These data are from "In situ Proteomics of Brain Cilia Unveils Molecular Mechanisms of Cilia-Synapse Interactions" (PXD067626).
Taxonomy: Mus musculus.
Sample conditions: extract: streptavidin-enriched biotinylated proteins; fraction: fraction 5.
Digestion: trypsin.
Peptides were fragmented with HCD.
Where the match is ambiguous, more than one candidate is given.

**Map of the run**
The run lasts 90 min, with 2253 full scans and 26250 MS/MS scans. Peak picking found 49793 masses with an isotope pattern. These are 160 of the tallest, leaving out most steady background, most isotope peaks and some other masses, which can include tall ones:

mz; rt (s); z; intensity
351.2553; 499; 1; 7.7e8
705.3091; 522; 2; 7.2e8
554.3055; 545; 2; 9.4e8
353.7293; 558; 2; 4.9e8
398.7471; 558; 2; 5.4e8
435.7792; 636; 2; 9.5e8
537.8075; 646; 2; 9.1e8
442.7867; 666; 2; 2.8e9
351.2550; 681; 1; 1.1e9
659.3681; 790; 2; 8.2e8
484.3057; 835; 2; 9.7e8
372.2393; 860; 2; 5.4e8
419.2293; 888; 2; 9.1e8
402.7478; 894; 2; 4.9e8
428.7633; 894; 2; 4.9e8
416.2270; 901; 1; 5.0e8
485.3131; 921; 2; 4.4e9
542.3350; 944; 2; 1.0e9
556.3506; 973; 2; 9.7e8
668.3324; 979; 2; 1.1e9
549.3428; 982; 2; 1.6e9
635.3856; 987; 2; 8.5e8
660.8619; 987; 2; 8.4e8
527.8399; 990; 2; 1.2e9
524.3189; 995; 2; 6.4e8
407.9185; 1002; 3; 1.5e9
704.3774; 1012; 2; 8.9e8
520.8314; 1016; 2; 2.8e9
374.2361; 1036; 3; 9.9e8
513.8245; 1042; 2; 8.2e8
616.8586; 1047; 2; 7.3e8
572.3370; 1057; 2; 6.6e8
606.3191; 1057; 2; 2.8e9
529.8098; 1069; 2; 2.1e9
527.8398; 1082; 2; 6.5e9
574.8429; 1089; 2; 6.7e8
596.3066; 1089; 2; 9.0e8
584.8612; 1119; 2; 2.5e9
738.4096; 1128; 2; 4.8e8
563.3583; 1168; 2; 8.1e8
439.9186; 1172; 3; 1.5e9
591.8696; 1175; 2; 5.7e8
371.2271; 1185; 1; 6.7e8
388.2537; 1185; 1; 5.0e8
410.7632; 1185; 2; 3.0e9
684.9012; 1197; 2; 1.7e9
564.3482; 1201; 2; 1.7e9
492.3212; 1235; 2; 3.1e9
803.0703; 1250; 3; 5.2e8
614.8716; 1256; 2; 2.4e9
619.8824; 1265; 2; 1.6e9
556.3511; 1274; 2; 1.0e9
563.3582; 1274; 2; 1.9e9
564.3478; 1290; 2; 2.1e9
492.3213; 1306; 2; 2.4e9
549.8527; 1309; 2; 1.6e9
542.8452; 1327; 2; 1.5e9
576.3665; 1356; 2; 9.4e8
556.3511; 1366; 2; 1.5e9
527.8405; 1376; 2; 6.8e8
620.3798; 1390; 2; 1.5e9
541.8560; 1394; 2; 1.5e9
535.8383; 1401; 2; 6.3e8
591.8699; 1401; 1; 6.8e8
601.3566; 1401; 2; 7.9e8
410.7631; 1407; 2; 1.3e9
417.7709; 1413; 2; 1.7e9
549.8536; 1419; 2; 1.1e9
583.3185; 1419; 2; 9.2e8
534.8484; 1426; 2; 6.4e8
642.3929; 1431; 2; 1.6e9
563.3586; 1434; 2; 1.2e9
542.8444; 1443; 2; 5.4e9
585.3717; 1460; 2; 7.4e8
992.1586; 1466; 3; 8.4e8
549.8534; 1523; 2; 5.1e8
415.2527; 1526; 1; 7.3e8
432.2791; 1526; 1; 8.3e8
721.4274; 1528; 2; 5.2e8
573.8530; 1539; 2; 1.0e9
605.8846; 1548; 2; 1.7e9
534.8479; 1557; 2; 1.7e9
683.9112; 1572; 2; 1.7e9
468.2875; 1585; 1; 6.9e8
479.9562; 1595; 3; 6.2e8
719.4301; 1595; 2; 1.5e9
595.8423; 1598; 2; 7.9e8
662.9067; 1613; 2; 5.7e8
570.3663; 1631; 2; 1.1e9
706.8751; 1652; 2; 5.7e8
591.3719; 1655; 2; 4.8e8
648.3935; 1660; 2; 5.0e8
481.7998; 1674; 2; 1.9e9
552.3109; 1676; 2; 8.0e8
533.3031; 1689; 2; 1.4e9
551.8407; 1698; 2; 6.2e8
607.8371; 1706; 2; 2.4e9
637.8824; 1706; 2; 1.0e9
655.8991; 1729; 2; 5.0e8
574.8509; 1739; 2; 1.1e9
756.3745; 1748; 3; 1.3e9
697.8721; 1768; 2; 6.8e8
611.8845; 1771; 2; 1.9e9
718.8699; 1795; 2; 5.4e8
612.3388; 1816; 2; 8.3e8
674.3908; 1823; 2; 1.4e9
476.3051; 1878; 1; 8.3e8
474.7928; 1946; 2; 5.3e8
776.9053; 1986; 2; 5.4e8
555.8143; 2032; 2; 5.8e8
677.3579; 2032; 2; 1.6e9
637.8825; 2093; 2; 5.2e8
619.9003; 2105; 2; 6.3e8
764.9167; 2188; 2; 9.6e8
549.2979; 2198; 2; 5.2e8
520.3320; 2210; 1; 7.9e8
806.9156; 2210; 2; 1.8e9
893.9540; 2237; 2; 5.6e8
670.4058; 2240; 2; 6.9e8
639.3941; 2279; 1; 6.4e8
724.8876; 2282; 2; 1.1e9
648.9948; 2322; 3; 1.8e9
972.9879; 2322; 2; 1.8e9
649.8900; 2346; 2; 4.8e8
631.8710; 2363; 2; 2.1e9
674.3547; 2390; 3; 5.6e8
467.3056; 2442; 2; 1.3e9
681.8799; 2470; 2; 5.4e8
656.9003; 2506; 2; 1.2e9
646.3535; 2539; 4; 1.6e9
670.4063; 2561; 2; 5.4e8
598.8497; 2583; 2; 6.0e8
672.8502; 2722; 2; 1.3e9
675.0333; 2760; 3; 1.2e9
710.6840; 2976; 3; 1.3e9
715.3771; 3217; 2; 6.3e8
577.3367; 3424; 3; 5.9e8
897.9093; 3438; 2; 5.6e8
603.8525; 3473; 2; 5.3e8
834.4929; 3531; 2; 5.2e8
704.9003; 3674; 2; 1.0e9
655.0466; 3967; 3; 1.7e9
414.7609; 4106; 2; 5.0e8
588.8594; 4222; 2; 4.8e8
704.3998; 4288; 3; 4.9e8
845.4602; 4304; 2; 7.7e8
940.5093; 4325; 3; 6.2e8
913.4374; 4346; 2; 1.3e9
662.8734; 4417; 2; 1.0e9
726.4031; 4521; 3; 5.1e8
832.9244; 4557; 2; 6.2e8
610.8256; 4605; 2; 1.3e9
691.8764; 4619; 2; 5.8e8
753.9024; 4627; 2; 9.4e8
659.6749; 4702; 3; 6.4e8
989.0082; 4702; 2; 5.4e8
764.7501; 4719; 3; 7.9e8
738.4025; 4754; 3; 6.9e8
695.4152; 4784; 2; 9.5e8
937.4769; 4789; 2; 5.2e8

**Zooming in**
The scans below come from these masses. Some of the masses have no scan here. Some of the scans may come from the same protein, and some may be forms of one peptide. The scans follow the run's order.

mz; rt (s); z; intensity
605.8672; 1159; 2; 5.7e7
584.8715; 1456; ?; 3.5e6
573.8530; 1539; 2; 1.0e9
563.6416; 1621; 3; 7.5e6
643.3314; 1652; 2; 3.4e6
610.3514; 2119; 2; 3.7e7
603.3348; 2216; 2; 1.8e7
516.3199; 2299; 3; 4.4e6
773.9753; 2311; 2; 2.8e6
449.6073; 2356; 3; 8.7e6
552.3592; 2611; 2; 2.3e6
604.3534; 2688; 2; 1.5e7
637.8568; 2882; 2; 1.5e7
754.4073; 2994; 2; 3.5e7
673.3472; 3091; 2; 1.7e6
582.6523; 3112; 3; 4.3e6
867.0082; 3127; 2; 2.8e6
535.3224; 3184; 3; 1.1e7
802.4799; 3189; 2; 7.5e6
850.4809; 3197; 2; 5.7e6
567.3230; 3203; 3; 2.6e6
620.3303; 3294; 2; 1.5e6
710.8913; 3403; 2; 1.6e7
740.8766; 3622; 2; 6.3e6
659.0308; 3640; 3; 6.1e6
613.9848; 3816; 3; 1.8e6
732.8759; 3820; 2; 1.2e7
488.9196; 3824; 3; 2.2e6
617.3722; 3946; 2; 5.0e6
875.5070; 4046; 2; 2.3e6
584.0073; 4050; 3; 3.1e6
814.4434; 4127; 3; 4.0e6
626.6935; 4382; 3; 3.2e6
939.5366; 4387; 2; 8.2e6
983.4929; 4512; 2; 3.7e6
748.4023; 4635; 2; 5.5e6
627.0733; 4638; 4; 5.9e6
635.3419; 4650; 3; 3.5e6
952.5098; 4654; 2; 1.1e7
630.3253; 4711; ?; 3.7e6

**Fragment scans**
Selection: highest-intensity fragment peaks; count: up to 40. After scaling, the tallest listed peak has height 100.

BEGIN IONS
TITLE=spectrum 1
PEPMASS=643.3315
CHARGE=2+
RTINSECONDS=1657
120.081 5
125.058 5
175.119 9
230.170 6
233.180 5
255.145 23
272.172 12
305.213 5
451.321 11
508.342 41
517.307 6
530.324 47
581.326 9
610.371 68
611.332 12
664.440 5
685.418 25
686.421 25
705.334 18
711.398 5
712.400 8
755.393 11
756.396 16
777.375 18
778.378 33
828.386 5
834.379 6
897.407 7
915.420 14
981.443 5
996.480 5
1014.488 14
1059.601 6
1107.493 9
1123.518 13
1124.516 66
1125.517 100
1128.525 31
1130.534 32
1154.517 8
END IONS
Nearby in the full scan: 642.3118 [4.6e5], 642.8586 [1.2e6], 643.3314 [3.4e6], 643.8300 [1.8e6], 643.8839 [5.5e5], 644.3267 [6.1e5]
Proposed sequence: (+304.21)-FESC(+57.02)SVPR - near certain
Fragment matches: 255.145 is y2-NH3 | 705.334 is y6 | 915.420 is b5 | 1014.488 is b6 | 272.172 is y2 | 175.119 is y1 | 581.326 is b2 | 897.407 is b5-H2O | 834.379 is y7 | 996.480 is b6-H2O | 305.213 is cleaved tag | 828.386 is b4 | 120.081 is immonium F

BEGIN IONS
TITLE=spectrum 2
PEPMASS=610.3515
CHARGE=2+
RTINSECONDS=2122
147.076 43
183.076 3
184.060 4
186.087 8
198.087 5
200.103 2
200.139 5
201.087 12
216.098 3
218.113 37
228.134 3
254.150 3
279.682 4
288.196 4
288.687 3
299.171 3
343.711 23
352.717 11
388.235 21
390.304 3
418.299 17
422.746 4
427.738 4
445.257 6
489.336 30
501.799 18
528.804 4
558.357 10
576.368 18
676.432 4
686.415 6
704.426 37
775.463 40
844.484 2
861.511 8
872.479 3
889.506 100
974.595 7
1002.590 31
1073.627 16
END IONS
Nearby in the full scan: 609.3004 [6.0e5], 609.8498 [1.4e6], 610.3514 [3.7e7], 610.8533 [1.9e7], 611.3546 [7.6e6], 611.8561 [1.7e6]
Proposed sequence: (+304.21)-LASQANIAQ - near certain
Fragment matches: 889.506 is b6 | 147.076 is y1 | 775.463 is b5 | 218.113 is y2 | 704.426 is b4 | 1002.590 is b7 | 489.336 is b2 | 576.368 is b3 | 418.299 is b1 | 1073.627 is b8 | 201.087 is y2-NH3 | 558.357 is b3-H2O | 186.087 is int(AN) | 861.511 is a6 | 974.595 is a7 | 686.415 is b4-H2O | 200.139 is int(NI-CO) | 198.087 is int(SQ-H2O) | 676.432 is a4 | 216.098 is int(SQ) | 872.479 is b6-NH3 | 228.134 is int(NI) | 299.171 is int(ANI) | 390.304 is a1 | 200.103 is y2-H2O

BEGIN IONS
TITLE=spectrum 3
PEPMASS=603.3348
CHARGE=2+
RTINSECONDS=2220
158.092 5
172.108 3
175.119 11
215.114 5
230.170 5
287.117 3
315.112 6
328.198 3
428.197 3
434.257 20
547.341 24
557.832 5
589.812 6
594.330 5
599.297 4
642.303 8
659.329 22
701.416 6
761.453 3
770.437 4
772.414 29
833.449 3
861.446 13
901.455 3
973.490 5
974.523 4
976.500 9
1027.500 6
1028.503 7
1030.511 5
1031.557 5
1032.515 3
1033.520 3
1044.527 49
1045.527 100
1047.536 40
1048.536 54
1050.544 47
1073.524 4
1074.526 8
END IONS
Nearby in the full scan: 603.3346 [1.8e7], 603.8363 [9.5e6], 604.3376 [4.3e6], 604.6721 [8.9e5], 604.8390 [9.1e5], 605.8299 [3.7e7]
Proposed sequence: (+304.21)-ELPGC(+57.02)LGR - near certain
Fragment matches: 772.414 is y7 | 547.341 is b2 | 659.329 is y6 | 434.257 is b1 | 861.446 is b5 | 175.119 is y1 | 642.303 is y6-NH3 | 315.112 is int(PGC(+57.02)) | 701.416 is b4 | 1031.557 is b7 | 594.330 is prec-H2O 2+ | 158.092 is y1-NH3 | 215.114 is y2-NH3 | 974.523 is b6 | 428.197 is int(LPGC(+57.02)) | 328.198 is y3-NH3 | 833.449 is a5

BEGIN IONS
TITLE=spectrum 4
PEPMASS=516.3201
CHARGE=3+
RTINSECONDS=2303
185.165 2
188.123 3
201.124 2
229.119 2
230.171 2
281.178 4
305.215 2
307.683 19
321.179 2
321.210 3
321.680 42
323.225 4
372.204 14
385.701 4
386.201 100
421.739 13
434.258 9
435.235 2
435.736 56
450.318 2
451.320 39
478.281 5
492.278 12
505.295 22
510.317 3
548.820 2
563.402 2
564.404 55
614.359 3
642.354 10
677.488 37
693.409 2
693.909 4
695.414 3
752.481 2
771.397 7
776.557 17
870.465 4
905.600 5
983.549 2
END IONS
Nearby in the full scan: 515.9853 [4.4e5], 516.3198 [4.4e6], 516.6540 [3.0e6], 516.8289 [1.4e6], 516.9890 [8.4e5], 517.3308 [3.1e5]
Proposed sequence: (+304.21)-EAHEVILK(+304.21) - near certain
Fragment matches: 386.201 is b4 2+ | 435.736 is b5 2+ | 564.404 is y2 | 321.680 is b3 2+ | 451.320 is y1 | 677.488 is y3 | 505.295 is b2 | 776.557 is y4 | 492.278 is b6 2+ | 642.354 is b3 | 434.258 is b1 | 771.397 is b4 | 905.600 is y5 | 870.465 is b5 | 510.317 is prec-H2O 3+ | 614.359 is a3 | 201.124 is int(EV-CO) | 305.215 is cleaved tag | 229.119 is int(EV) | 983.549 is b6 | 548.820 is b7 2+

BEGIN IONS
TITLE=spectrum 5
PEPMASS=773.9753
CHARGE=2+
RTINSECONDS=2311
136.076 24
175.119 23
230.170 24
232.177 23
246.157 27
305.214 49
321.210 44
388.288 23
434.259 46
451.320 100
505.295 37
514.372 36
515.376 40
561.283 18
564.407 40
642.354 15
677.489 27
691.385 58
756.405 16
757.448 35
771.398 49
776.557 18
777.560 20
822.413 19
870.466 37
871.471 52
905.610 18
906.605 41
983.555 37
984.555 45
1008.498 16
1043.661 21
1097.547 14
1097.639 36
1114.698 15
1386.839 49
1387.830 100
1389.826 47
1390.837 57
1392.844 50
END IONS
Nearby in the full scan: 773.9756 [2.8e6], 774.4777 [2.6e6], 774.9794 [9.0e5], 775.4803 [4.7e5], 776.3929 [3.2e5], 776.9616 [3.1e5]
Same neutral mass as scan 4, in a different charge state and at about the same time. The peaks in common include that scan's b4, b5, b6, y1, y2, y3, y4 and y5.
Proposed sequence: (+304.21)-EAHEVILK(+304.21) - near certain
Fragment matches: 451.320 is y1 | 305.214 is cleaved tag | 771.398 is b4 | 434.259 is b1 | 984.555 is b6 iso1 | 564.407 is y2 | 505.295 is b2 | 983.555 is b6 | 870.466 is b5 | 677.489 is y3 | 776.557 is y4 | 905.610 is y5 | 642.354 is b3

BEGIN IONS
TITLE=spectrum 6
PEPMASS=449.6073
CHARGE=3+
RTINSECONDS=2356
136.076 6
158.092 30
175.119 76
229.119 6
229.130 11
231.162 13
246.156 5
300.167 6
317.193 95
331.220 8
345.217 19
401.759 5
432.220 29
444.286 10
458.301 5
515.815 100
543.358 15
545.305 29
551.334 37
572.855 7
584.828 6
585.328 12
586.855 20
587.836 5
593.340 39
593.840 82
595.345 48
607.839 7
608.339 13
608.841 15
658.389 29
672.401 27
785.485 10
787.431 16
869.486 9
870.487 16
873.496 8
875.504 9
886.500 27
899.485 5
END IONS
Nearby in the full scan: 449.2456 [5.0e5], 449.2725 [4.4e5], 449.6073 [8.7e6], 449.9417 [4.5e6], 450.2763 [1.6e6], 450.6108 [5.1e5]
Proposed sequence: (+304.21)-RVELLDAAR - near certain
Fragment matches: 515.815 is b6 2+ | 317.193 is y3 | 175.119 is y1 | 551.334 is b7 2+ | 158.092 is y1-NH3 | 658.389 is y6 | 432.220 is y4 | 545.305 is y5 | 672.401 is b3-NH3 | 886.500 is y8 | 586.855 is b8 2+ | 345.217 is b3 2+ | 787.431 is y7 | 543.358 is b2-NH3 | 231.162 is b1 2+ | 229.130 is y2-NH3 | 785.485 is b4-NH3 | 229.119 is int(VE) | 300.167 is y3-NH3 | 458.301 is b5 2+ | 246.156 is y2 | 401.759 is b4 2+

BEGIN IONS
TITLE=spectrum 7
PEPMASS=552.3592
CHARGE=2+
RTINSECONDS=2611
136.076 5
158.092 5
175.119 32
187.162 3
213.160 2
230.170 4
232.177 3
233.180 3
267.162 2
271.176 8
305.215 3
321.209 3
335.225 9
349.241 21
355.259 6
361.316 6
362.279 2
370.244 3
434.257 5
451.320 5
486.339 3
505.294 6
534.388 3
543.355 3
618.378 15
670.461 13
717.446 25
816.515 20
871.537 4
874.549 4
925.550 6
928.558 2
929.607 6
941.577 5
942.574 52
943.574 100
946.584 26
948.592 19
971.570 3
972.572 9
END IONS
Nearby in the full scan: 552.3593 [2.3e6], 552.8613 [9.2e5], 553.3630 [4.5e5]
Proposed sequence: (+304.21)-EAIVVIR - near certain
Fragment matches: 175.119 is y1 | 717.446 is b4 | 816.515 is b5 | 618.378 is b3 | 670.461 is y6 | 271.176 is y2-NH3 | 505.294 is b2 | 929.607 is b6 | 434.257 is b1 | 158.092 is y1-NH3 | 305.215 is cleaved tag | 543.355 is prec-H2O 2+ | 370.244 is y3-NH3 | 486.339 is y4

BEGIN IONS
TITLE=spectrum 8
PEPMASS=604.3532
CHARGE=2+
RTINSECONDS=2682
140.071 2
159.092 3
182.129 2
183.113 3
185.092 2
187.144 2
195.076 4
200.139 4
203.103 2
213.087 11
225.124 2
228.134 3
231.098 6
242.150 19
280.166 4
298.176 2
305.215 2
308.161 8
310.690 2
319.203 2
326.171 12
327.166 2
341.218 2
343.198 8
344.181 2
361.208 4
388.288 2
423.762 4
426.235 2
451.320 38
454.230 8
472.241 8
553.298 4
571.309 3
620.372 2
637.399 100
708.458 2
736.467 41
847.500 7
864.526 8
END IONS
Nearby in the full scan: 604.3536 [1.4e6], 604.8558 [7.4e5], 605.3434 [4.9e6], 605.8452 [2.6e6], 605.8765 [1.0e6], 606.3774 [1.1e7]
Proposed sequence: ETLQVWK(+304.21) - near certain
Fragment matches: 637.399 is y2 | 736.467 is y3 | 451.320 is y1 | 242.150 is int(LQ) | 326.171 is b3-H2O | 213.087 is b2-H2O | 343.198 is int(TLQ) | 472.241 is b4 | 454.230 is b4-H2O | 864.526 is y4 | 847.500 is y4-NH3 | 231.098 is b2 | 200.139 is int(QV-CO) | 553.298 is b5-H2O | 571.309 is b5 | 159.092 is immonium W | 228.134 is int(QV) | 203.103 is a2 | 344.181 is b3 | 305.215 is cleaved tag | 341.218 is int(LQV) | 620.372 is y2-NH3

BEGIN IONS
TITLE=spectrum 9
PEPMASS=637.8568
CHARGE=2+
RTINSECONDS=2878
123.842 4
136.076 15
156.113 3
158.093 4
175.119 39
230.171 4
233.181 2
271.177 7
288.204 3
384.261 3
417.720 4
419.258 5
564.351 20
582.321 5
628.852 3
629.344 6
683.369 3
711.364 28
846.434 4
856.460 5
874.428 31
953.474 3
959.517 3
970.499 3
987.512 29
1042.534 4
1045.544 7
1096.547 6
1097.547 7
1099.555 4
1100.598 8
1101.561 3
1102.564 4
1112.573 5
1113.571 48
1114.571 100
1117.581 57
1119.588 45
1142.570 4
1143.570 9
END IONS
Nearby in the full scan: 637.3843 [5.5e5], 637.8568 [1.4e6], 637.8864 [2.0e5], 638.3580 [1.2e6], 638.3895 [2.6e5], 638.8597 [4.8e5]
Proposed sequence: (+304.21)-NYEYLIR - near certain
Fragment matches: 175.119 is y1 | 874.428 is b4 | 987.512 is b5 | 711.364 is b3 | 564.351 is y4 | 136.076 is immonium Y | 1100.598 is b6 | 271.177 is y2-NH3 | 629.344 is prec-NH3 2+ | 419.258 is b1 | 582.321 is b2 | 856.460 is y6 | 158.093 is y1-NH3 | 846.434 is a4 | 628.852 is prec-H2O 2+ | 683.369 is a3 | 288.204 is y2 | 959.517 is a5 | 384.261 is y3-NH3

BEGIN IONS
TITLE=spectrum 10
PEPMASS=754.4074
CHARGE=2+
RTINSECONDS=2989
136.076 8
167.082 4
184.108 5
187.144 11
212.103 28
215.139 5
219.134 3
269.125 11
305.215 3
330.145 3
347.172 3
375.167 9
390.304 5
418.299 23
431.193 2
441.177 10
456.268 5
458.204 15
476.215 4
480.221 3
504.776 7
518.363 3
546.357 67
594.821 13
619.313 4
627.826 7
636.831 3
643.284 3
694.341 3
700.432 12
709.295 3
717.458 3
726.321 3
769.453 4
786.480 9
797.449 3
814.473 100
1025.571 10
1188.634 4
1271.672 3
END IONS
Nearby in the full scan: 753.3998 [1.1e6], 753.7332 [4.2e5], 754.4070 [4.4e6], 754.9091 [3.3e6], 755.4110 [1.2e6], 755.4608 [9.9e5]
Proposed sequence: (+304.21)-IQPGNPNYTLS - near certain
Fragment matches: 814.473 is b5 | 546.357 is b2 | 212.103 is int(NP) | 418.299 is b1 | 700.432 is b4 | 269.125 is int(PGN) | 187.144 is int(TL-CO) | 1025.571 is b7 | 375.167 is int(PNY) | 786.480 is a5 | 136.076 is immonium Y | 184.108 is int(NP-CO) | 215.139 is int(TL) | 390.304 is a1 | 476.215 is int(PNYT) | 1188.634 is b8 | 694.341 is y6 | 518.363 is a2 | 643.284 is int(PGNPNY) | 1271.672 is b9-H2O | 480.221 is int(PGNPN) | 219.134 is y2 | 305.215 is cleaved tag | 797.449 is b5-NH3

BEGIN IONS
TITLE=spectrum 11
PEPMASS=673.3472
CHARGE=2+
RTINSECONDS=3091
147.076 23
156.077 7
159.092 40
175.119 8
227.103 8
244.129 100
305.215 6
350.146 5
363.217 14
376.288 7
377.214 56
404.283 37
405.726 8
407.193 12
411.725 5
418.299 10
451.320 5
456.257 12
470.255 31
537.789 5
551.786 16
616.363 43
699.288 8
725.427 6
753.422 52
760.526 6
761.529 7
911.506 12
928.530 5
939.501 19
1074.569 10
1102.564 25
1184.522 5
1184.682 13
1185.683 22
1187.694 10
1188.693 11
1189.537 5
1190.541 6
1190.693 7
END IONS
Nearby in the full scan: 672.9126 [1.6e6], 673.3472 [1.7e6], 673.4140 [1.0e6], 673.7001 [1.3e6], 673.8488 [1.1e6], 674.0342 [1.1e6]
Proposed sequence: (+304.21)-VPDHWYPQ - near certain
Fragment matches: 244.129 is y2 | 377.214 is b4 2+ | 753.422 is b4 | 616.363 is b3 | 159.092 is immonium W | 404.283 is b1 | 470.255 is b5 2+ | 1102.564 is b6 | 147.076 is y1 | 939.501 is b5 | 551.786 is b6 2+ | 407.193 is y3 | 911.506 is a5 | 1074.569 is a6 | 227.103 is y2-NH3 | 699.288 is int(PDHWY) | 376.288 is a1 | 725.427 is a4 | 305.215 is cleaved tag | 350.146 is int(PDH)

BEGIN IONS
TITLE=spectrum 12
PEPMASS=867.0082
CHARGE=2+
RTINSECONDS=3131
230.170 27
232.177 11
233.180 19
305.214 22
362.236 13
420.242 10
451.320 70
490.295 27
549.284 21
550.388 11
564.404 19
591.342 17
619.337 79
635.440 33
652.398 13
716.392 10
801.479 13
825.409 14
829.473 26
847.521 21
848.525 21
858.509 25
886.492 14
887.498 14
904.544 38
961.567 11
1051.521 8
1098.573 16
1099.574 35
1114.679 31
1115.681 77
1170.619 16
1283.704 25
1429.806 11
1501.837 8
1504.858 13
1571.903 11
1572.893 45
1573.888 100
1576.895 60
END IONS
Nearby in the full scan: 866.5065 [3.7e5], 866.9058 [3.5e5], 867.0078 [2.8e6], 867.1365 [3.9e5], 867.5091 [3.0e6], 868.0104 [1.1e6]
Proposed sequence: (+304.21)-GQEPLGPDALK(+304.21) - near certain
Fragment matches: 619.337 is b3 | 451.320 is y1 | 904.544 is y6 | 635.440 is y3 | 1114.679 is y8 | 490.295 is b2 | 829.473 is b5 | 305.214 is cleaved tag | 848.525 is y5 iso1 | 847.521 is y5 | 564.404 is y2 | 591.342 is a3 | 1098.573 is b8 | 887.498 is b6 iso1 | 886.492 is b6 | 362.236 is b1 | 801.479 is a5 | 716.392 is b4

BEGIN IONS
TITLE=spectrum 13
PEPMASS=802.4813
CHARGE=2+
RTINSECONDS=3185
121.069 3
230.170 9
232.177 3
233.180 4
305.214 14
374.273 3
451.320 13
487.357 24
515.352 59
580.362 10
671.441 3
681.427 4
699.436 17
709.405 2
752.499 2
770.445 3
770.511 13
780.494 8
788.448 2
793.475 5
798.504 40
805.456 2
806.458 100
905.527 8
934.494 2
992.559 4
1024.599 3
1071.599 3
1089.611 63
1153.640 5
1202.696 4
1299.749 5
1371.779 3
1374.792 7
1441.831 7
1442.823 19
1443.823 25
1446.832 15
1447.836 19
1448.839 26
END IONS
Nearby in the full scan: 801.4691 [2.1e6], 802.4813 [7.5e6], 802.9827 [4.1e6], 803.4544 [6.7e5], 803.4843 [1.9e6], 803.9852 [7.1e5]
Proposed sequence: (+304.21)-PLPSVPEEK(+304.21) - near certain
Fragment matches: 806.458 is y4 | 1089.611 is y7 | 515.352 is b2 | 798.504 is b5 | 487.357 is a2 | 699.436 is b4 | 305.214 is cleaved tag | 451.320 is y1 | 770.511 is a5 | 580.362 is y2 | 905.527 is y5 | 780.494 is b5-H2O | 793.475 is prec-H2O 2+ | 1153.640 is b8 | 1202.696 is y8 | 992.559 is y6 | 681.427 is b4-H2O | 671.441 is a4 | 1024.599 is b7 | 1071.599 is y7-H2O | 374.273 is a1 | 788.448 is y4-H2O | 709.405 is y3

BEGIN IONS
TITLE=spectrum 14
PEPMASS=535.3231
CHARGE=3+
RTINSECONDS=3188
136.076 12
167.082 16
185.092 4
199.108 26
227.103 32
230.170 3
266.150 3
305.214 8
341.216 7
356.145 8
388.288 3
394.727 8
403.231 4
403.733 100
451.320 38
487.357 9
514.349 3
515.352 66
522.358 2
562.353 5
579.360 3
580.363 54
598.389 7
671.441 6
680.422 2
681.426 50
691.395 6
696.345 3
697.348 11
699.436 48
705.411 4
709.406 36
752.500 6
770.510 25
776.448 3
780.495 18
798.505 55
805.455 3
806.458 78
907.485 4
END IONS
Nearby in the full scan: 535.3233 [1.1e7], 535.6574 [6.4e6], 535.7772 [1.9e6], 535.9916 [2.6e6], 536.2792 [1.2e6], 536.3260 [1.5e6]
The same neutral mass as scan 13, at another charge and at about the same time. Recurring here: that scan's b2, b4, b5, y1, y2, y3 and y4.
Proposed sequence: (+304.21)-PLPSVPEEK(+304.21) - near certain
Fragment matches: 403.733 is y4 2+ | 806.458 is y4 | 515.352 is b2 | 798.505 is b5 | 580.363 is y2 | 681.426 is b4-H2O | 699.436 is b4 | 451.320 is y1 | 709.406 is y3 | 227.103 is int(PE) | 199.108 is int(PE-CO) | 770.510 is a5 | 780.495 is b5-H2O | 167.082 is int(PS-H2O) | 487.357 is a2 | 394.727 is y4-H2O 2+ | 305.214 is cleaved tag | 356.145 is int(PEE) | 691.395 is y3-H2O | 671.441 is a4 | 562.353 is y2-H2O | 185.092 is int(PS)

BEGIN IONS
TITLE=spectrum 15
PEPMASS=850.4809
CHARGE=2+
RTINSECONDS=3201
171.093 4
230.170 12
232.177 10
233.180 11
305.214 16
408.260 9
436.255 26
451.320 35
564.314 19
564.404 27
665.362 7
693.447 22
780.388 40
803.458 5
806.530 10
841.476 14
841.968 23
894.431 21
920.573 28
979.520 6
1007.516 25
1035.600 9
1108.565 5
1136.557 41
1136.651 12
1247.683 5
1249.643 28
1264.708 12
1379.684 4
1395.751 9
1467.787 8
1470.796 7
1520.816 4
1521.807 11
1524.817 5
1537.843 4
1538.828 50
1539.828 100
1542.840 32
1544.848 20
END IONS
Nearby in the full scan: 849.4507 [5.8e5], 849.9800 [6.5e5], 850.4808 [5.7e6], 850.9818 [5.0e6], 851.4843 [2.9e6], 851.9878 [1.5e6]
Proposed sequence: (+304.21)-MQTDNLELK(+304.21) - near certain
Fragment matches: 1136.557 is b7 | 780.388 is b4 | 451.320 is y1 | 920.573 is y5 | 1249.643 is b8 | 564.404 is y2 | 436.255 is b1 | 1007.516 is b6 | 841.968 is prec-NH3 2+ | 693.447 is y3 | 894.431 is b5 | 564.314 is b2 | 305.214 is cleaved tag | 841.476 is prec-H2O 2+ | 1264.708 is y8 | 1136.651 is y7 | 806.530 is y4 | 1035.600 is y6 | 408.260 is a1 | 665.362 is b3 | 979.520 is a6 | 1247.683 is y8-NH3 | 1108.565 is a7

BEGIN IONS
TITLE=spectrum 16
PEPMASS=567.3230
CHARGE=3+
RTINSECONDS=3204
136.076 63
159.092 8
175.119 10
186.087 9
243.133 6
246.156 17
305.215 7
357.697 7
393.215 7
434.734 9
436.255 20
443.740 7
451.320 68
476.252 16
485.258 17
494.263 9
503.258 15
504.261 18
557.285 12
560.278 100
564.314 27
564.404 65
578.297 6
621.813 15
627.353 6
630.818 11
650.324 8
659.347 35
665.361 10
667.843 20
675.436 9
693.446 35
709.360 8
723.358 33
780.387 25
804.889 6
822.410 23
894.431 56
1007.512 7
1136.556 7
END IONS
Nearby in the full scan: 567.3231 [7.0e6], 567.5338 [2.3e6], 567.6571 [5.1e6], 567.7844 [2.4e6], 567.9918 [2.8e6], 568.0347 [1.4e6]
Same neutral mass as scan 15, at another charge and at about the same time. Shared peaks include scan 15's b3, b4, b5, b6, b7, y1, y2 and y3.
Proposed sequence: (+304.21)-MQTDNLELK(+304.21) - near certain
Fragment matches: 451.320 is y1 | 564.404 is y2 | 894.431 is b5 | 693.446 is y3 | 564.314 is b2 | 780.387 is b4 | 436.255 is b1 | 665.361 is b3 | 675.436 is y3-H2O | 1136.556 is b7 | 305.215 is cleaved tag | 1007.512 is b6

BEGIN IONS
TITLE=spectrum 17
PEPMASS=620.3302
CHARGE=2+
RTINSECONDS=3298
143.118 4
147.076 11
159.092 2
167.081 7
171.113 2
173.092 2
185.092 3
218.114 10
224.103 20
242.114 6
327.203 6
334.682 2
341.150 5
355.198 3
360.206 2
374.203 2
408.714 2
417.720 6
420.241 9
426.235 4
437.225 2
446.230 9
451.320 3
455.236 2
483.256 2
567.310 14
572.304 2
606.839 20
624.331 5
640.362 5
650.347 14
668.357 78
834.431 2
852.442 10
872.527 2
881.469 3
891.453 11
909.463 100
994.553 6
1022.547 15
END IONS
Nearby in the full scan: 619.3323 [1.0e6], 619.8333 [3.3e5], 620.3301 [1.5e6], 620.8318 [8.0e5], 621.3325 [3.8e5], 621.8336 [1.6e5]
Proposed sequence: (+304.21)-DFTPSGIAGA - near certain
Fragment matches: 909.463 is b6 | 668.357 is b3 | 224.103 is int(PSG-H2O) | 1022.547 is b7 | 650.347 is b3-H2O | 567.310 is b2 | 147.076 is y2 | 891.453 is b6-H2O | 218.114 is y3 | 852.442 is b5 | 420.241 is b1 | 167.081 is int(PS-H2O) | 994.553 is a7 | 242.114 is int(PSG) | 640.362 is a3 | 143.118 is int(GI-CO) | 426.235 is int(PSGIA) | 881.469 is a6 | 185.092 is int(PS) | 355.198 is int(PSGI) | 572.304 is y7 | 483.256 is int(PSGIAG) | 834.431 is b5-H2O | 171.113 is int(GI)

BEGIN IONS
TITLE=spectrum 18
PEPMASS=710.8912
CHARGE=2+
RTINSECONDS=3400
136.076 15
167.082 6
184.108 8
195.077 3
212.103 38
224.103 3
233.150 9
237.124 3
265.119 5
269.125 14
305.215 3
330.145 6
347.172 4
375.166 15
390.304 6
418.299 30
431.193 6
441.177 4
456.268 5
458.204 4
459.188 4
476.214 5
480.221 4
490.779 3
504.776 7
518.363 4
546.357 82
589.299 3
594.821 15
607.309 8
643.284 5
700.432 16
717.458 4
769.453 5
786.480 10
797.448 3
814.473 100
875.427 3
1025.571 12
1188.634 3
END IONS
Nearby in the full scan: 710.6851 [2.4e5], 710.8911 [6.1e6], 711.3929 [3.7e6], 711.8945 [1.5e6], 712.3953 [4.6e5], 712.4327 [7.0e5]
Compared with scan 10, the neutral mass is about 87.03 Da lighter. The peaks in common include scan 10's b1, b2, b4, b5, b7 and b8. Shifted by that mass: scan 10's y6 to 607.309 (y5 here).
Proposed sequence: (+304.21)-IQPGNPNYTL - near certain
Fragment matches: 814.473 is b5 | 546.357 is b2 | 212.103 is int(NP) | 418.299 is b1 | 700.432 is b4 | 375.166 is int(PNY) | 136.076 is immonium Y | 269.125 is int(PGN) | 1025.571 is b7 | 786.480 is a5 | 233.150 is y2 | 607.309 is y5 | 184.108 is int(NP-CO) | 390.304 is a1 | 265.119 is int(YT) | 643.284 is int(PGNPNY) | 476.214 is int(PNYT) | 480.221 is int(PGNPN) | 518.363 is a2 | 237.124 is int(YT-CO) | 797.448 is b5-NH3 | 305.215 is cleaved tag | 1188.634 is b8 | 875.427 is y8 | 589.299 is y5-H2O

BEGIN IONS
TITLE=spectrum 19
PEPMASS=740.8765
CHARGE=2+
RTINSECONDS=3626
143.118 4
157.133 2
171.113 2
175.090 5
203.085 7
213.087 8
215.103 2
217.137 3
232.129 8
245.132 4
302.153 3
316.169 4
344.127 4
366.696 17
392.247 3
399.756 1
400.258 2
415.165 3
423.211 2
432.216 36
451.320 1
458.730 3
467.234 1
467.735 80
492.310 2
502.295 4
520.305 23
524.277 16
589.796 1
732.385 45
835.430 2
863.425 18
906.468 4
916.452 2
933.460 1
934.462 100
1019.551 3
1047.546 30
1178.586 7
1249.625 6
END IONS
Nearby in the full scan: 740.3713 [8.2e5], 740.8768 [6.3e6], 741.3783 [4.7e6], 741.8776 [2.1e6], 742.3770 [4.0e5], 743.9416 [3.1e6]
Proposed sequence: (+304.21)-SQPDMAIMAVN - near certain
Fragment matches: 934.462 is b6 | 732.385 is b4 | 1047.546 is b7 | 520.305 is b2 | 863.425 is b5 | 232.129 is y2 | 213.087 is int(PD) | 203.085 is int(MA) | 1178.586 is b8 | 1249.625 is b9 | 175.090 is int(MA-CO) | 143.118 is int(AV-CO) | 906.468 is a6 | 344.127 is int(PDM) | 245.132 is int(IM) | 316.169 is int(MAI) | 502.295 is b2-H2O | 392.247 is b1 | 302.153 is int(MAV) | 217.137 is int(IM-CO) | 415.165 is int(PDMA) | 1019.551 is a7 | 215.103 is y2-NH3 | 916.452 is b6-H2O | 171.113 is int(AV) | 835.430 is a5 | 492.310 is a2

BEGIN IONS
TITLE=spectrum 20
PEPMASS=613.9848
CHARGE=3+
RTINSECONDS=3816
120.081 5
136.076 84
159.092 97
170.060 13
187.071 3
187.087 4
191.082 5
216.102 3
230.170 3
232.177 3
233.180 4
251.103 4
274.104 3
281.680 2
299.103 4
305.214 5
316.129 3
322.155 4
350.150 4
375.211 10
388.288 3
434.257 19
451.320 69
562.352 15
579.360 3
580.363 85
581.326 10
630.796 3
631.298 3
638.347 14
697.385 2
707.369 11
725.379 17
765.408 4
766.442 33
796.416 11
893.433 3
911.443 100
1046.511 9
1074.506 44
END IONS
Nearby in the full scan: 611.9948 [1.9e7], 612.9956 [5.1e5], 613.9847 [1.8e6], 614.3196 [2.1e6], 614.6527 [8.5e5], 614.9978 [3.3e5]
Proposed sequence: (+304.21)-EFGSADYWEK(+304.21) - near certain
Fragment matches: 911.443 is b6 | 159.092 is immonium W | 580.363 is y2 | 136.076 is immonium Y | 451.320 is y1 | 1074.506 is b7 | 766.442 is y3 | 434.257 is b1 | 725.379 is b4 | 562.352 is y2-H2O | 638.347 is b3 | 707.369 is b4-H2O | 796.416 is b5 | 375.211 is y3-NH3 2+ | 581.326 is b2 | 1046.511 is a7 | 305.214 is cleaved tag | 120.081 is immonium F | 322.155 is int(YW-CO) | 350.150 is int(YW) | 274.104 is int(SAD) | 893.433 is b6-H2O | 316.129 is int(WE) | 187.071 is int(AD) | 697.385 is a4 | 281.680 is y2-H2O 2+

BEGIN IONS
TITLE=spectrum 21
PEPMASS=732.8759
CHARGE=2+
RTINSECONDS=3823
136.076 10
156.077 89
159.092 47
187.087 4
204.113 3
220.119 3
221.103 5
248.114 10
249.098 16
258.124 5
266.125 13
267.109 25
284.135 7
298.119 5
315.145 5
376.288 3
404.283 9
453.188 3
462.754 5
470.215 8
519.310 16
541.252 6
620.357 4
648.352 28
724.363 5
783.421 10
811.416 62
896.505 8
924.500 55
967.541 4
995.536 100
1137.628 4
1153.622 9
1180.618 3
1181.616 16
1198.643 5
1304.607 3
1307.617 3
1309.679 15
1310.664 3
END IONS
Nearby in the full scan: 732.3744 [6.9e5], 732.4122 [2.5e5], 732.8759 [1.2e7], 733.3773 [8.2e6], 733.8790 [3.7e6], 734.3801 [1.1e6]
Proposed sequence: (+304.21)-VDEYLAWQH - near certain
Fragment matches: 995.536 is b6 | 156.077 is y1 | 811.416 is b4 | 924.500 is b5 | 159.092 is immonium W | 648.352 is b3 | 267.109 is y2-NH3 | 519.310 is b2 | 1181.616 is b7 | 1309.679 is b8 | 266.125 is y2-H2O | 136.076 is immonium Y | 783.421 is a4 | 1153.622 is a7 | 404.283 is b1 | 470.215 is y3 | 896.505 is a5 | 284.135 is y2 | 541.252 is y4 | 724.363 is prec-NH3 2+ | 258.124 is int(AW) | 315.145 is int(WQ) | 967.541 is a6 | 620.357 is a3 | 453.188 is y3-NH3 | 376.288 is a1

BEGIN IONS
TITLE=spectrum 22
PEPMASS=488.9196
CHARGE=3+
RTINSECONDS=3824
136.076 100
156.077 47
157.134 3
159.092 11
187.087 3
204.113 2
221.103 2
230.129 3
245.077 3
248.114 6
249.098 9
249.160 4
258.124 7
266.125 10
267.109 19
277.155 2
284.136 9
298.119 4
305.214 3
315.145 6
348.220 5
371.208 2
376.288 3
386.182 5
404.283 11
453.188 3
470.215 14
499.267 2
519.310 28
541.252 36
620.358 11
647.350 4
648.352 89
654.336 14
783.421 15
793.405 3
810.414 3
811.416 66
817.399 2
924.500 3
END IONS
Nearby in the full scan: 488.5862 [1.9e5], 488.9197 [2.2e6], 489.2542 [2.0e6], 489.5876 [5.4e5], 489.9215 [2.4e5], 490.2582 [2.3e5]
The same neutral mass as scan 21, in a different charge state and at about the same time. Shared peaks include scan 21's b2, b3, b4, b5, y1, y2, y3 and y4.
Proposed sequence: (+304.21)-VDEYLAWQH - near certain
Fragment matches: 136.076 is immonium Y | 648.352 is b3 | 811.416 is b4 | 156.077 is y1 | 541.252 is y4 | 519.310 is b2 | 267.109 is y2-NH3 | 783.421 is a4 | 654.336 is y5 | 470.215 is y3 | 159.092 is immonium W | 404.283 is b1 | 620.358 is a3 | 266.125 is y2-H2O | 284.136 is y2 | 258.124 is int(AW) | 315.145 is int(WQ) | 386.182 is int(AWQ) | 249.160 is int(YL-CO) | 793.405 is b4-H2O | 924.500 is b5 | 453.188 is y3-NH3 | 305.214 is cleaved tag | 245.077 is int(DE) | 230.129 is int(AW-CO) | 376.288 is a1 | 817.399 is y6 | 371.208 is int(LAW) | 499.267 is int(LAWQ) | 277.155 is int(YL)

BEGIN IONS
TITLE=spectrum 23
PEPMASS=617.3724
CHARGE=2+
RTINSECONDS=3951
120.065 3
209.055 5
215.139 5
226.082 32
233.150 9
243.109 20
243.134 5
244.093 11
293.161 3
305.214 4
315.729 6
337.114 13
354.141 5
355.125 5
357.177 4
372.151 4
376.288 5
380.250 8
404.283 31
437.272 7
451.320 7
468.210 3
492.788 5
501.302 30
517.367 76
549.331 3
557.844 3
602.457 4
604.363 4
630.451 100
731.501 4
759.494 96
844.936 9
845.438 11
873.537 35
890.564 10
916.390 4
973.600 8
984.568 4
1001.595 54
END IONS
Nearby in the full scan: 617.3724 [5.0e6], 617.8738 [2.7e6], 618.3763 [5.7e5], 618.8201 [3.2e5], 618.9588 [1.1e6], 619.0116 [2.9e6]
Proposed sequence: unassigned

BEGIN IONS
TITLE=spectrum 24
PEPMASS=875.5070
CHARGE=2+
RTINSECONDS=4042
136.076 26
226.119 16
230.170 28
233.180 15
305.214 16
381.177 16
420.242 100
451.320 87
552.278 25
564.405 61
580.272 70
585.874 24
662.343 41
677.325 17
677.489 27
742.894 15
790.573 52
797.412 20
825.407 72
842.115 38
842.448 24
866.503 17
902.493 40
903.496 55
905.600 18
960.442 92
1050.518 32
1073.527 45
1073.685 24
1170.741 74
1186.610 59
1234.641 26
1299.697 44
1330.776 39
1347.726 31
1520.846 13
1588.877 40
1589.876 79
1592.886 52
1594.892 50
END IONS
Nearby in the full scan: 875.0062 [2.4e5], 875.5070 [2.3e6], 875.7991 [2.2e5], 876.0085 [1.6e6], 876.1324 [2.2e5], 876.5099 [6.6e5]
Proposed sequence: (+304.21)-DC(+57.02)PPADLIIK(+304.21) - near certain
Fragment matches: 420.242 is b1 | 960.442 is b6 | 451.320 is y1 | 1170.741 is y8 | 580.272 is b2 | 564.405 is y2 | 1186.610 is b8 | 790.573 is y4 | 1073.527 is b7 | 1299.697 is b9 | 1330.776 is y9 | 677.489 is y3 | 552.278 is a2 | 1073.685 is y7 | 585.874 is y8 2+ | 905.600 is y5 | 866.503 is prec-H2O 2+ | 677.325 is b3 | 305.214 is cleaved tag | 381.177 is int(PPAD)

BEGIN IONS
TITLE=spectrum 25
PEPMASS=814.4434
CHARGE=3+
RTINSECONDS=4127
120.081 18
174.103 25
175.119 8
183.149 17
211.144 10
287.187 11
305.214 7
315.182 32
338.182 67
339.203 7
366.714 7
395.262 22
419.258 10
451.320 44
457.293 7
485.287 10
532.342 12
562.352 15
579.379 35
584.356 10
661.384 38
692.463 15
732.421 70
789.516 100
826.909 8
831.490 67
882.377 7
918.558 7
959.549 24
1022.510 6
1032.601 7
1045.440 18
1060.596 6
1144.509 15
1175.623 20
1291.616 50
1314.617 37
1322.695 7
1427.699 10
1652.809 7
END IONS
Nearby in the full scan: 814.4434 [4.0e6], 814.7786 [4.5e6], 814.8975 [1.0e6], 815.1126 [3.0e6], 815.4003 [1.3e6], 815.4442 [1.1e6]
Proposed sequence: (+304.21)-NLEAVQTDFSNEPLQK(+304.21) - near certain
Fragment matches: 789.516 is y4 | 732.421 is b4 | 831.490 is b5 | 451.320 is y1 | 661.384 is b3 | 579.379 is y2 | 959.549 is b6 | 395.262 is y4 2+ | 1175.623 is b8 | 120.081 is immonium F | 183.149 is int(PL-CO) | 692.463 is y3 | 562.352 is y2-NH3 | 532.342 is b2 | 211.144 is int(PL) | 419.258 is b1 | 1652.809 is b12 | 1322.695 is b9 | 339.203 is int(PLQ) | 305.214 is cleaved tag | 1032.601 is y6 | 918.558 is y5 | 1060.596 is b7

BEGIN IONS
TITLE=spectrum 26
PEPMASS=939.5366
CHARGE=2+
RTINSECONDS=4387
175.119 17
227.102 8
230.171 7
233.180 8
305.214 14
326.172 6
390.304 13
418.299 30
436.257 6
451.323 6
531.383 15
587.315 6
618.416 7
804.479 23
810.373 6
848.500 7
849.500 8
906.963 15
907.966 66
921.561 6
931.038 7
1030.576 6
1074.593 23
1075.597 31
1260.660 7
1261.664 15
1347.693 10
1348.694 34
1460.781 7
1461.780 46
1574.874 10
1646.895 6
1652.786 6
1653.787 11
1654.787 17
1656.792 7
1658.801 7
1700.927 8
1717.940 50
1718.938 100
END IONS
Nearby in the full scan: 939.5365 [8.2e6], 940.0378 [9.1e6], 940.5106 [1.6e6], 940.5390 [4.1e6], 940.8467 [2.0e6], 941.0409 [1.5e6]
Proposed sequence: (+304.21)-LLSGEPEVQYVALR - very likely
Fragment matches: 418.299 is b1 | 804.479 is b5 | 1074.593 is y9 | 175.119 is y1 | 531.383 is b2 | 305.214 is cleaved tag | 390.304 is a1 | 1347.693 is y12 | 1460.781 is y13 | 848.500 is y7 | 618.416 is b3 | 1260.660 is y11 | 1030.576 is b7 | 326.172 is int(PEV)

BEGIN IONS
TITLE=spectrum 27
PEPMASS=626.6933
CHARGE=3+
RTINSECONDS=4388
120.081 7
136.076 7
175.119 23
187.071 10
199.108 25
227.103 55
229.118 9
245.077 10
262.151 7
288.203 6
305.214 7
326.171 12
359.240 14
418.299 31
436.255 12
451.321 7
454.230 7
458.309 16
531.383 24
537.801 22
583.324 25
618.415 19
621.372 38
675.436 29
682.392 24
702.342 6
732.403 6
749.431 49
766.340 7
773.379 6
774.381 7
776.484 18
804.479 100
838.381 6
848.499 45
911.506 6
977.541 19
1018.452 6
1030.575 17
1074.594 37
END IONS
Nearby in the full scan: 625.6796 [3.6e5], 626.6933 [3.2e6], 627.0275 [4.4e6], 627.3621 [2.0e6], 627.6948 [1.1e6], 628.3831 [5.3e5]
Same neutral mass as scan 26, at another charge and at about the same time. Shared peaks include that scan's b1, b2, b3, b5, b7, y1, y7 and y9.
Proposed sequence: (+304.21)-LLSGEPEVQYVALR - near certain
Fragment matches: 804.479 is b5 | 227.103 is int(EP) | 749.431 is y6 | 848.499 is y7 | 621.372 is y5 | 1074.594 is y9 | 418.299 is b1 | 675.436 is b4 | 199.108 is int(EP-CO) | 531.383 is b2 | 175.119 is y1 | 537.801 is y9 2+ | 618.415 is b3 | 977.541 is y8 | 776.484 is a5 | 1030.575 is b7 | 458.309 is y4 | 359.240 is y3 | 326.171 is int(PEV) | 187.071 is int(GE) | 229.118 is int(EV) | 136.076 is immonium Y | 454.230 is int(PEVQ) | 305.214 is cleaved tag | 732.403 is y6-NH3 | 288.203 is y2

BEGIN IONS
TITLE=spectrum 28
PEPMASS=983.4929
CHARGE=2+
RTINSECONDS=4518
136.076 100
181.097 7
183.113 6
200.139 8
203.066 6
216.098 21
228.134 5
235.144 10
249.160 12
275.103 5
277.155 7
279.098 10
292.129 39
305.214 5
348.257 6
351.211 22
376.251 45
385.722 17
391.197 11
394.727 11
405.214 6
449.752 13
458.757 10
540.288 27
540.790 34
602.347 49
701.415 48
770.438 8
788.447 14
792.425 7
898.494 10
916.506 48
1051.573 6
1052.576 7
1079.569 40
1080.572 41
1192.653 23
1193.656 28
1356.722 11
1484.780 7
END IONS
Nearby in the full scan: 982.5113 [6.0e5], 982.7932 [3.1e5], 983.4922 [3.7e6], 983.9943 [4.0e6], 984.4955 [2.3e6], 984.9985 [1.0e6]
Proposed sequence: (+304.21)-APEVSQYIYQVYDS - near certain
Fragment matches: 136.076 is immonium Y | 602.347 is b3 | 701.415 is b4 | 916.506 is b6 | 376.251 is b1 | 1080.572 is b7 iso1 | 1079.569 is b7 | 292.129 is int(QY) | 1193.656 is b8 iso1 | 1192.653 is b8 | 216.098 is int(SQ) | 788.447 is b5 | 249.160 is int(YI-CO) | 391.197 is int(YQV) | 898.494 is b6-H2O | 279.098 is int(YD) | 200.139 is int(QV-CO) | 770.438 is b5-H2O | 277.155 is int(YI) | 1052.576 is a7 iso1 | 348.257 is a1 | 203.066 is y2-H2O | 405.214 is int(QYI) | 1051.573 is a7 | 228.134 is int(QV) | 305.214 is cleaved tag

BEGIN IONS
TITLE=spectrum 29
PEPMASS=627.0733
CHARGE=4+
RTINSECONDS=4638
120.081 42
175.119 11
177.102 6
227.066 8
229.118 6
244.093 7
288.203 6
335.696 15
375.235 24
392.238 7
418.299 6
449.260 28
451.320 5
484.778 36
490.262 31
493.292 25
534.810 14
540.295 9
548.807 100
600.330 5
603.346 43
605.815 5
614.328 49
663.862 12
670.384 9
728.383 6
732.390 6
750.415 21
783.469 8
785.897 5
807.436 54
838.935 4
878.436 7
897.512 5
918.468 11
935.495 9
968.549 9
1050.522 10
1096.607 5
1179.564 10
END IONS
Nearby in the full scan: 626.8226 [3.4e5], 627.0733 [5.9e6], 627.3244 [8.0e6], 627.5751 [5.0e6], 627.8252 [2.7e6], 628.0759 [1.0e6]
Proposed sequence: (+304.21)-LHDINAQMVEDQGFLDSLR - near certain
Fragment matches: 548.807 is b7 2+ | 807.436 is y7 | 614.328 is b8 2+ | 603.346 is y5 | 120.081 is immonium F | 484.778 is b6 2+ | 490.262 is y4 | 449.260 is b5 2+ | 375.235 is y3 | 750.415 is y6 | 335.696 is b3 2+ | 663.862 is b9 2+ | 175.119 is y1 | 1179.564 is y10 | 1050.522 is y9 | 670.384 is b3 | 935.495 is y8 | 968.549 is b6 | 540.295 is b7-NH3 2+ | 783.469 is b4 | 244.093 is int(DQ) | 392.238 is b4 2+ | 878.436 is b13 2+ | 728.383 is b10 2+ | 288.203 is y2 | 418.299 is b1 | 229.118 is int(DI) | 785.897 is b11 2+ | 605.815 is b8-NH3 2+ | 1096.607 is b7 | 897.512 is b5

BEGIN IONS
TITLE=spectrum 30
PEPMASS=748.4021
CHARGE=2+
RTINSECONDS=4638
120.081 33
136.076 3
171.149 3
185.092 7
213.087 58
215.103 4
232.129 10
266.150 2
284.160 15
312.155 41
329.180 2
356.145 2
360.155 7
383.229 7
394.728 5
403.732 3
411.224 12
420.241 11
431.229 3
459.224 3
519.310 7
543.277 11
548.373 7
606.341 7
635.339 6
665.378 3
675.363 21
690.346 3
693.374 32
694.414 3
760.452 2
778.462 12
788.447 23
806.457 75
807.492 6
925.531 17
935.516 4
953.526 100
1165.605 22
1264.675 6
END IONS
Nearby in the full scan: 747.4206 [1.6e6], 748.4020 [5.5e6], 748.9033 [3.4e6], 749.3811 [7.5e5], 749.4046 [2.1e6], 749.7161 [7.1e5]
Proposed sequence: (+304.21)-DVSSLFPDVVN - near certain
Fragment matches: 953.526 is b6 | 806.457 is b5 | 213.087 is int(PD) | 312.155 is int(PDV) | 120.081 is immonium F | 693.374 is b4 | 788.447 is b5-H2O | 1165.605 is b8 | 675.363 is b4-H2O | 925.531 is a6 | 778.462 is a5 | 411.224 is int(PDVV) | 543.277 is y5 | 420.241 is b1 | 232.129 is y2 | 606.341 is b3 | 360.155 is int(FPD) | 519.310 is b2 | 185.092 is int(PD-CO) | 1264.675 is b9 | 215.103 is y2-NH3 | 935.516 is b6-H2O | 665.378 is a4 | 459.224 is int(FPDV) | 690.346 is y6

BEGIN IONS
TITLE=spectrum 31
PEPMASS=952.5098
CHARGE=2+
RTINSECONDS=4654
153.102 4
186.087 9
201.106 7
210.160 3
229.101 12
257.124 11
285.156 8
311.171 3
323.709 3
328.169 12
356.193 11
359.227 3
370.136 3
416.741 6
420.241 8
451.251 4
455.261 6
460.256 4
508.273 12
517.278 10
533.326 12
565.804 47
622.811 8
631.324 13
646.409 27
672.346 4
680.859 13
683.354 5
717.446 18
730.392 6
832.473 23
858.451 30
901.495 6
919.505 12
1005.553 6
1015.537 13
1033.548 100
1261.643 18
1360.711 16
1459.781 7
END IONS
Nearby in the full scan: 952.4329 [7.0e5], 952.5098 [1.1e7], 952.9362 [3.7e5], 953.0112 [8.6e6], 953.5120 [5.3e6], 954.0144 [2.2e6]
Proposed sequence: (+304.21)-DLIADSNPMVVANAVA - near certain
Fragment matches: 1033.548 is b7 | 646.409 is b3 | 832.473 is b5 | 1261.643 is b9 | 717.446 is b4 | 1360.711 is b10 | 1015.537 is b7-H2O | 533.326 is b2 | 919.505 is b6 | 229.101 is int(PM) | 328.169 is int(PMV) | 356.193 is y4-H2O | 257.124 is int(ANA) | 186.087 is int(AN) | 285.156 is int(VAN) | 420.241 is b1 | 201.106 is int(PM-CO) | 1459.781 is b11 | 901.495 is b6-H2O | 1005.553 is a7

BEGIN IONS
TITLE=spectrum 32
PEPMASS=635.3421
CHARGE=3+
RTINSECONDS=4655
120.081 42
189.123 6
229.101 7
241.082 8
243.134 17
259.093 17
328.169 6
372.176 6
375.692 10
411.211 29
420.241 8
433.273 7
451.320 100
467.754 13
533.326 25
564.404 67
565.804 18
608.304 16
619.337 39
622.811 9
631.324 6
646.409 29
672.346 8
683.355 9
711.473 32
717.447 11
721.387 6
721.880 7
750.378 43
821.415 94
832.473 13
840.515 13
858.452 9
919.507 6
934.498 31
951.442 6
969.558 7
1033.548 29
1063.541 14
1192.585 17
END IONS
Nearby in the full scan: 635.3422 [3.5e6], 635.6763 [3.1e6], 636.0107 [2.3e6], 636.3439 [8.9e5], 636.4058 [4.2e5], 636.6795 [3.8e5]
Same neutral mass as scan 31, at another charge and at about the same time. Recurring here: scan 31's b1, b2, b3, b4, b5, b6 and b7.
Proposed sequence: (+304.21)-DLIADSNPMVVANAVA - near certain
Fragment matches: 1033.548 is b7 | 646.409 is b3 | 533.326 is b2 | 832.473 is b5 | 717.447 is b4 | 420.241 is b1 | 919.507 is b6 | 189.123 is y2

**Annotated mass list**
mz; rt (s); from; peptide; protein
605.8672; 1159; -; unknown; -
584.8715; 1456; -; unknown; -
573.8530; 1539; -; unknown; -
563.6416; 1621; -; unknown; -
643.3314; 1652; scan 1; (+304.21)-FESC(+57.02)SVPR; Gucy1a1
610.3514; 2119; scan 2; (+304.21)-LASQANIAQ; Ap2b1 (or a close relative)
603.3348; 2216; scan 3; (+304.21)-ELPGC(+57.02)LGR; Renbp
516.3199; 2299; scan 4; (+304.21)-EAHEVILK(+304.21); Gstt1
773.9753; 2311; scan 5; (+304.21)-EAHEVILK(+304.21); Gstt1
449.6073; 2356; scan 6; (+304.21)-RVELLDAAR; Renbp
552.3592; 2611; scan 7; (+304.21)-EAIVVIR; Ap2b1
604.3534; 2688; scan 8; ETLQVWK(+304.21); Renbp
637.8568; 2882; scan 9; (+304.21)-NYEYLIR; Tcf25
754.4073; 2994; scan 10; (+304.21)-IQPGNPNYTLS; Ap2b1
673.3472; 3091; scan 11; (+304.21)-VPDHWYPQ; Gstt1
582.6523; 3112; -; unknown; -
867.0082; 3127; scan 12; (+304.21)-GQEPLGPDALK(+304.21); Tcf25
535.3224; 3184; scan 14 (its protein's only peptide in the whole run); (+304.21)-PLPSVPEEK(+304.21); Pak2 (rests on one peptide)
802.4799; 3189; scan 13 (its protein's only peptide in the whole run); (+304.21)-PLPSVPEEK(+304.21); Pak2 (rests on one peptide)
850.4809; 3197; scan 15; (+304.21)-MQTDNLELK(+304.21); Ap2b1 (or a close relative)
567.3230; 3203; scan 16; (+304.21)-MQTDNLELK(+304.21); Ap2b1 (or a close relative)
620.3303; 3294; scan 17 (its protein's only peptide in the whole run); (+304.21)-DFTPSGIAGA; Atp5mf (rests on one peptide)
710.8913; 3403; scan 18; (+304.21)-IQPGNPNYTL; Ap2b1
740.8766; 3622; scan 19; (+304.21)-SQPDMAIMAVN; Ap2b1 (or a close relative)
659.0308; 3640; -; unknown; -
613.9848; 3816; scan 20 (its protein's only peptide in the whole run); (+304.21)-EFGSADYWEK(+304.21); Mettl13 (rests on one peptide)
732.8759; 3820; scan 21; (+304.21)-VDEYLAWQH; Gstt1 (or a close relative)
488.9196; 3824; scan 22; (+304.21)-VDEYLAWQH; Gstt1 (or a close relative)
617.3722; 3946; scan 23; unknown; -
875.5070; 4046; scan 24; (+304.21)-DC(+57.02)PPADLIIK(+304.21); Gstt1
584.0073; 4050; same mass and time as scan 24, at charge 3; (+304.21)-DC(+57.02)PPADLIIK(+304.21); Gstt1
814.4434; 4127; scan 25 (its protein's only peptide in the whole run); (+304.21)-NLEAVQTDFSNEPLQK(+304.21); Preb (rests on one peptide)
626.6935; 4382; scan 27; (+304.21)-LLSGEPEVQYVALR; Ap2b1
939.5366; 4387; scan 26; (+304.21)-LLSGEPEVQYVALR; Ap2b1
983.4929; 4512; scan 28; (+304.21)-APEVSQYIYQVYDS; Ap2b1
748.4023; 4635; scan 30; (+304.21)-DVSSLFPDVVN; Ap2b1
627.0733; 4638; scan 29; (+304.21)-LHDINAQMVEDQGFLDSLR; Ap2b1
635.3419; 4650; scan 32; (+304.21)-DLIADSNPMVVANAVA; Ap2b1
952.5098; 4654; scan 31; (+304.21)-DLIADSNPMVVANAVA; Ap2b1
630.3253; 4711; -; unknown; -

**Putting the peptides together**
- Scans 2, 7, 10, 15, 16, 18, 19, 26, 27, 28, 29, 30, 31 and 32: 11 peptides of AP-2 complex subunit beta (Ap2b1, Q9DBG3). These scans cover residues 46-56, 58-66, 79-89, 148-182, 291-304, 345-353, 409-415, 905-915 and 920-933 of its 937 residues. 3 of the peptides could also come from a close relative.
- Scans 3, 6 and 8: 3 peptides of N-acylglucosamine 2-epimerase (Renbp, P82343). These scans cover residues 6-12, 77-85 and 235-242 of its 419 residues.
- Scans 4, 5, 11, 21, 22 and 24: 4 peptides of Glutathione S-transferase theta-1 (Gstt1, Q64471). These scans cover residues 80-87, 95-103, 209-216 and 219-228 of its 240 residues. 1 of the peptides could also come from a close relative.
- Scans 9 and 12: 2 peptides of Ribosome quality control complex subunit TCF25 (Tcf25, Q8R3L2). These scans cover residues 15-25 and 395-401 of its 676 residues.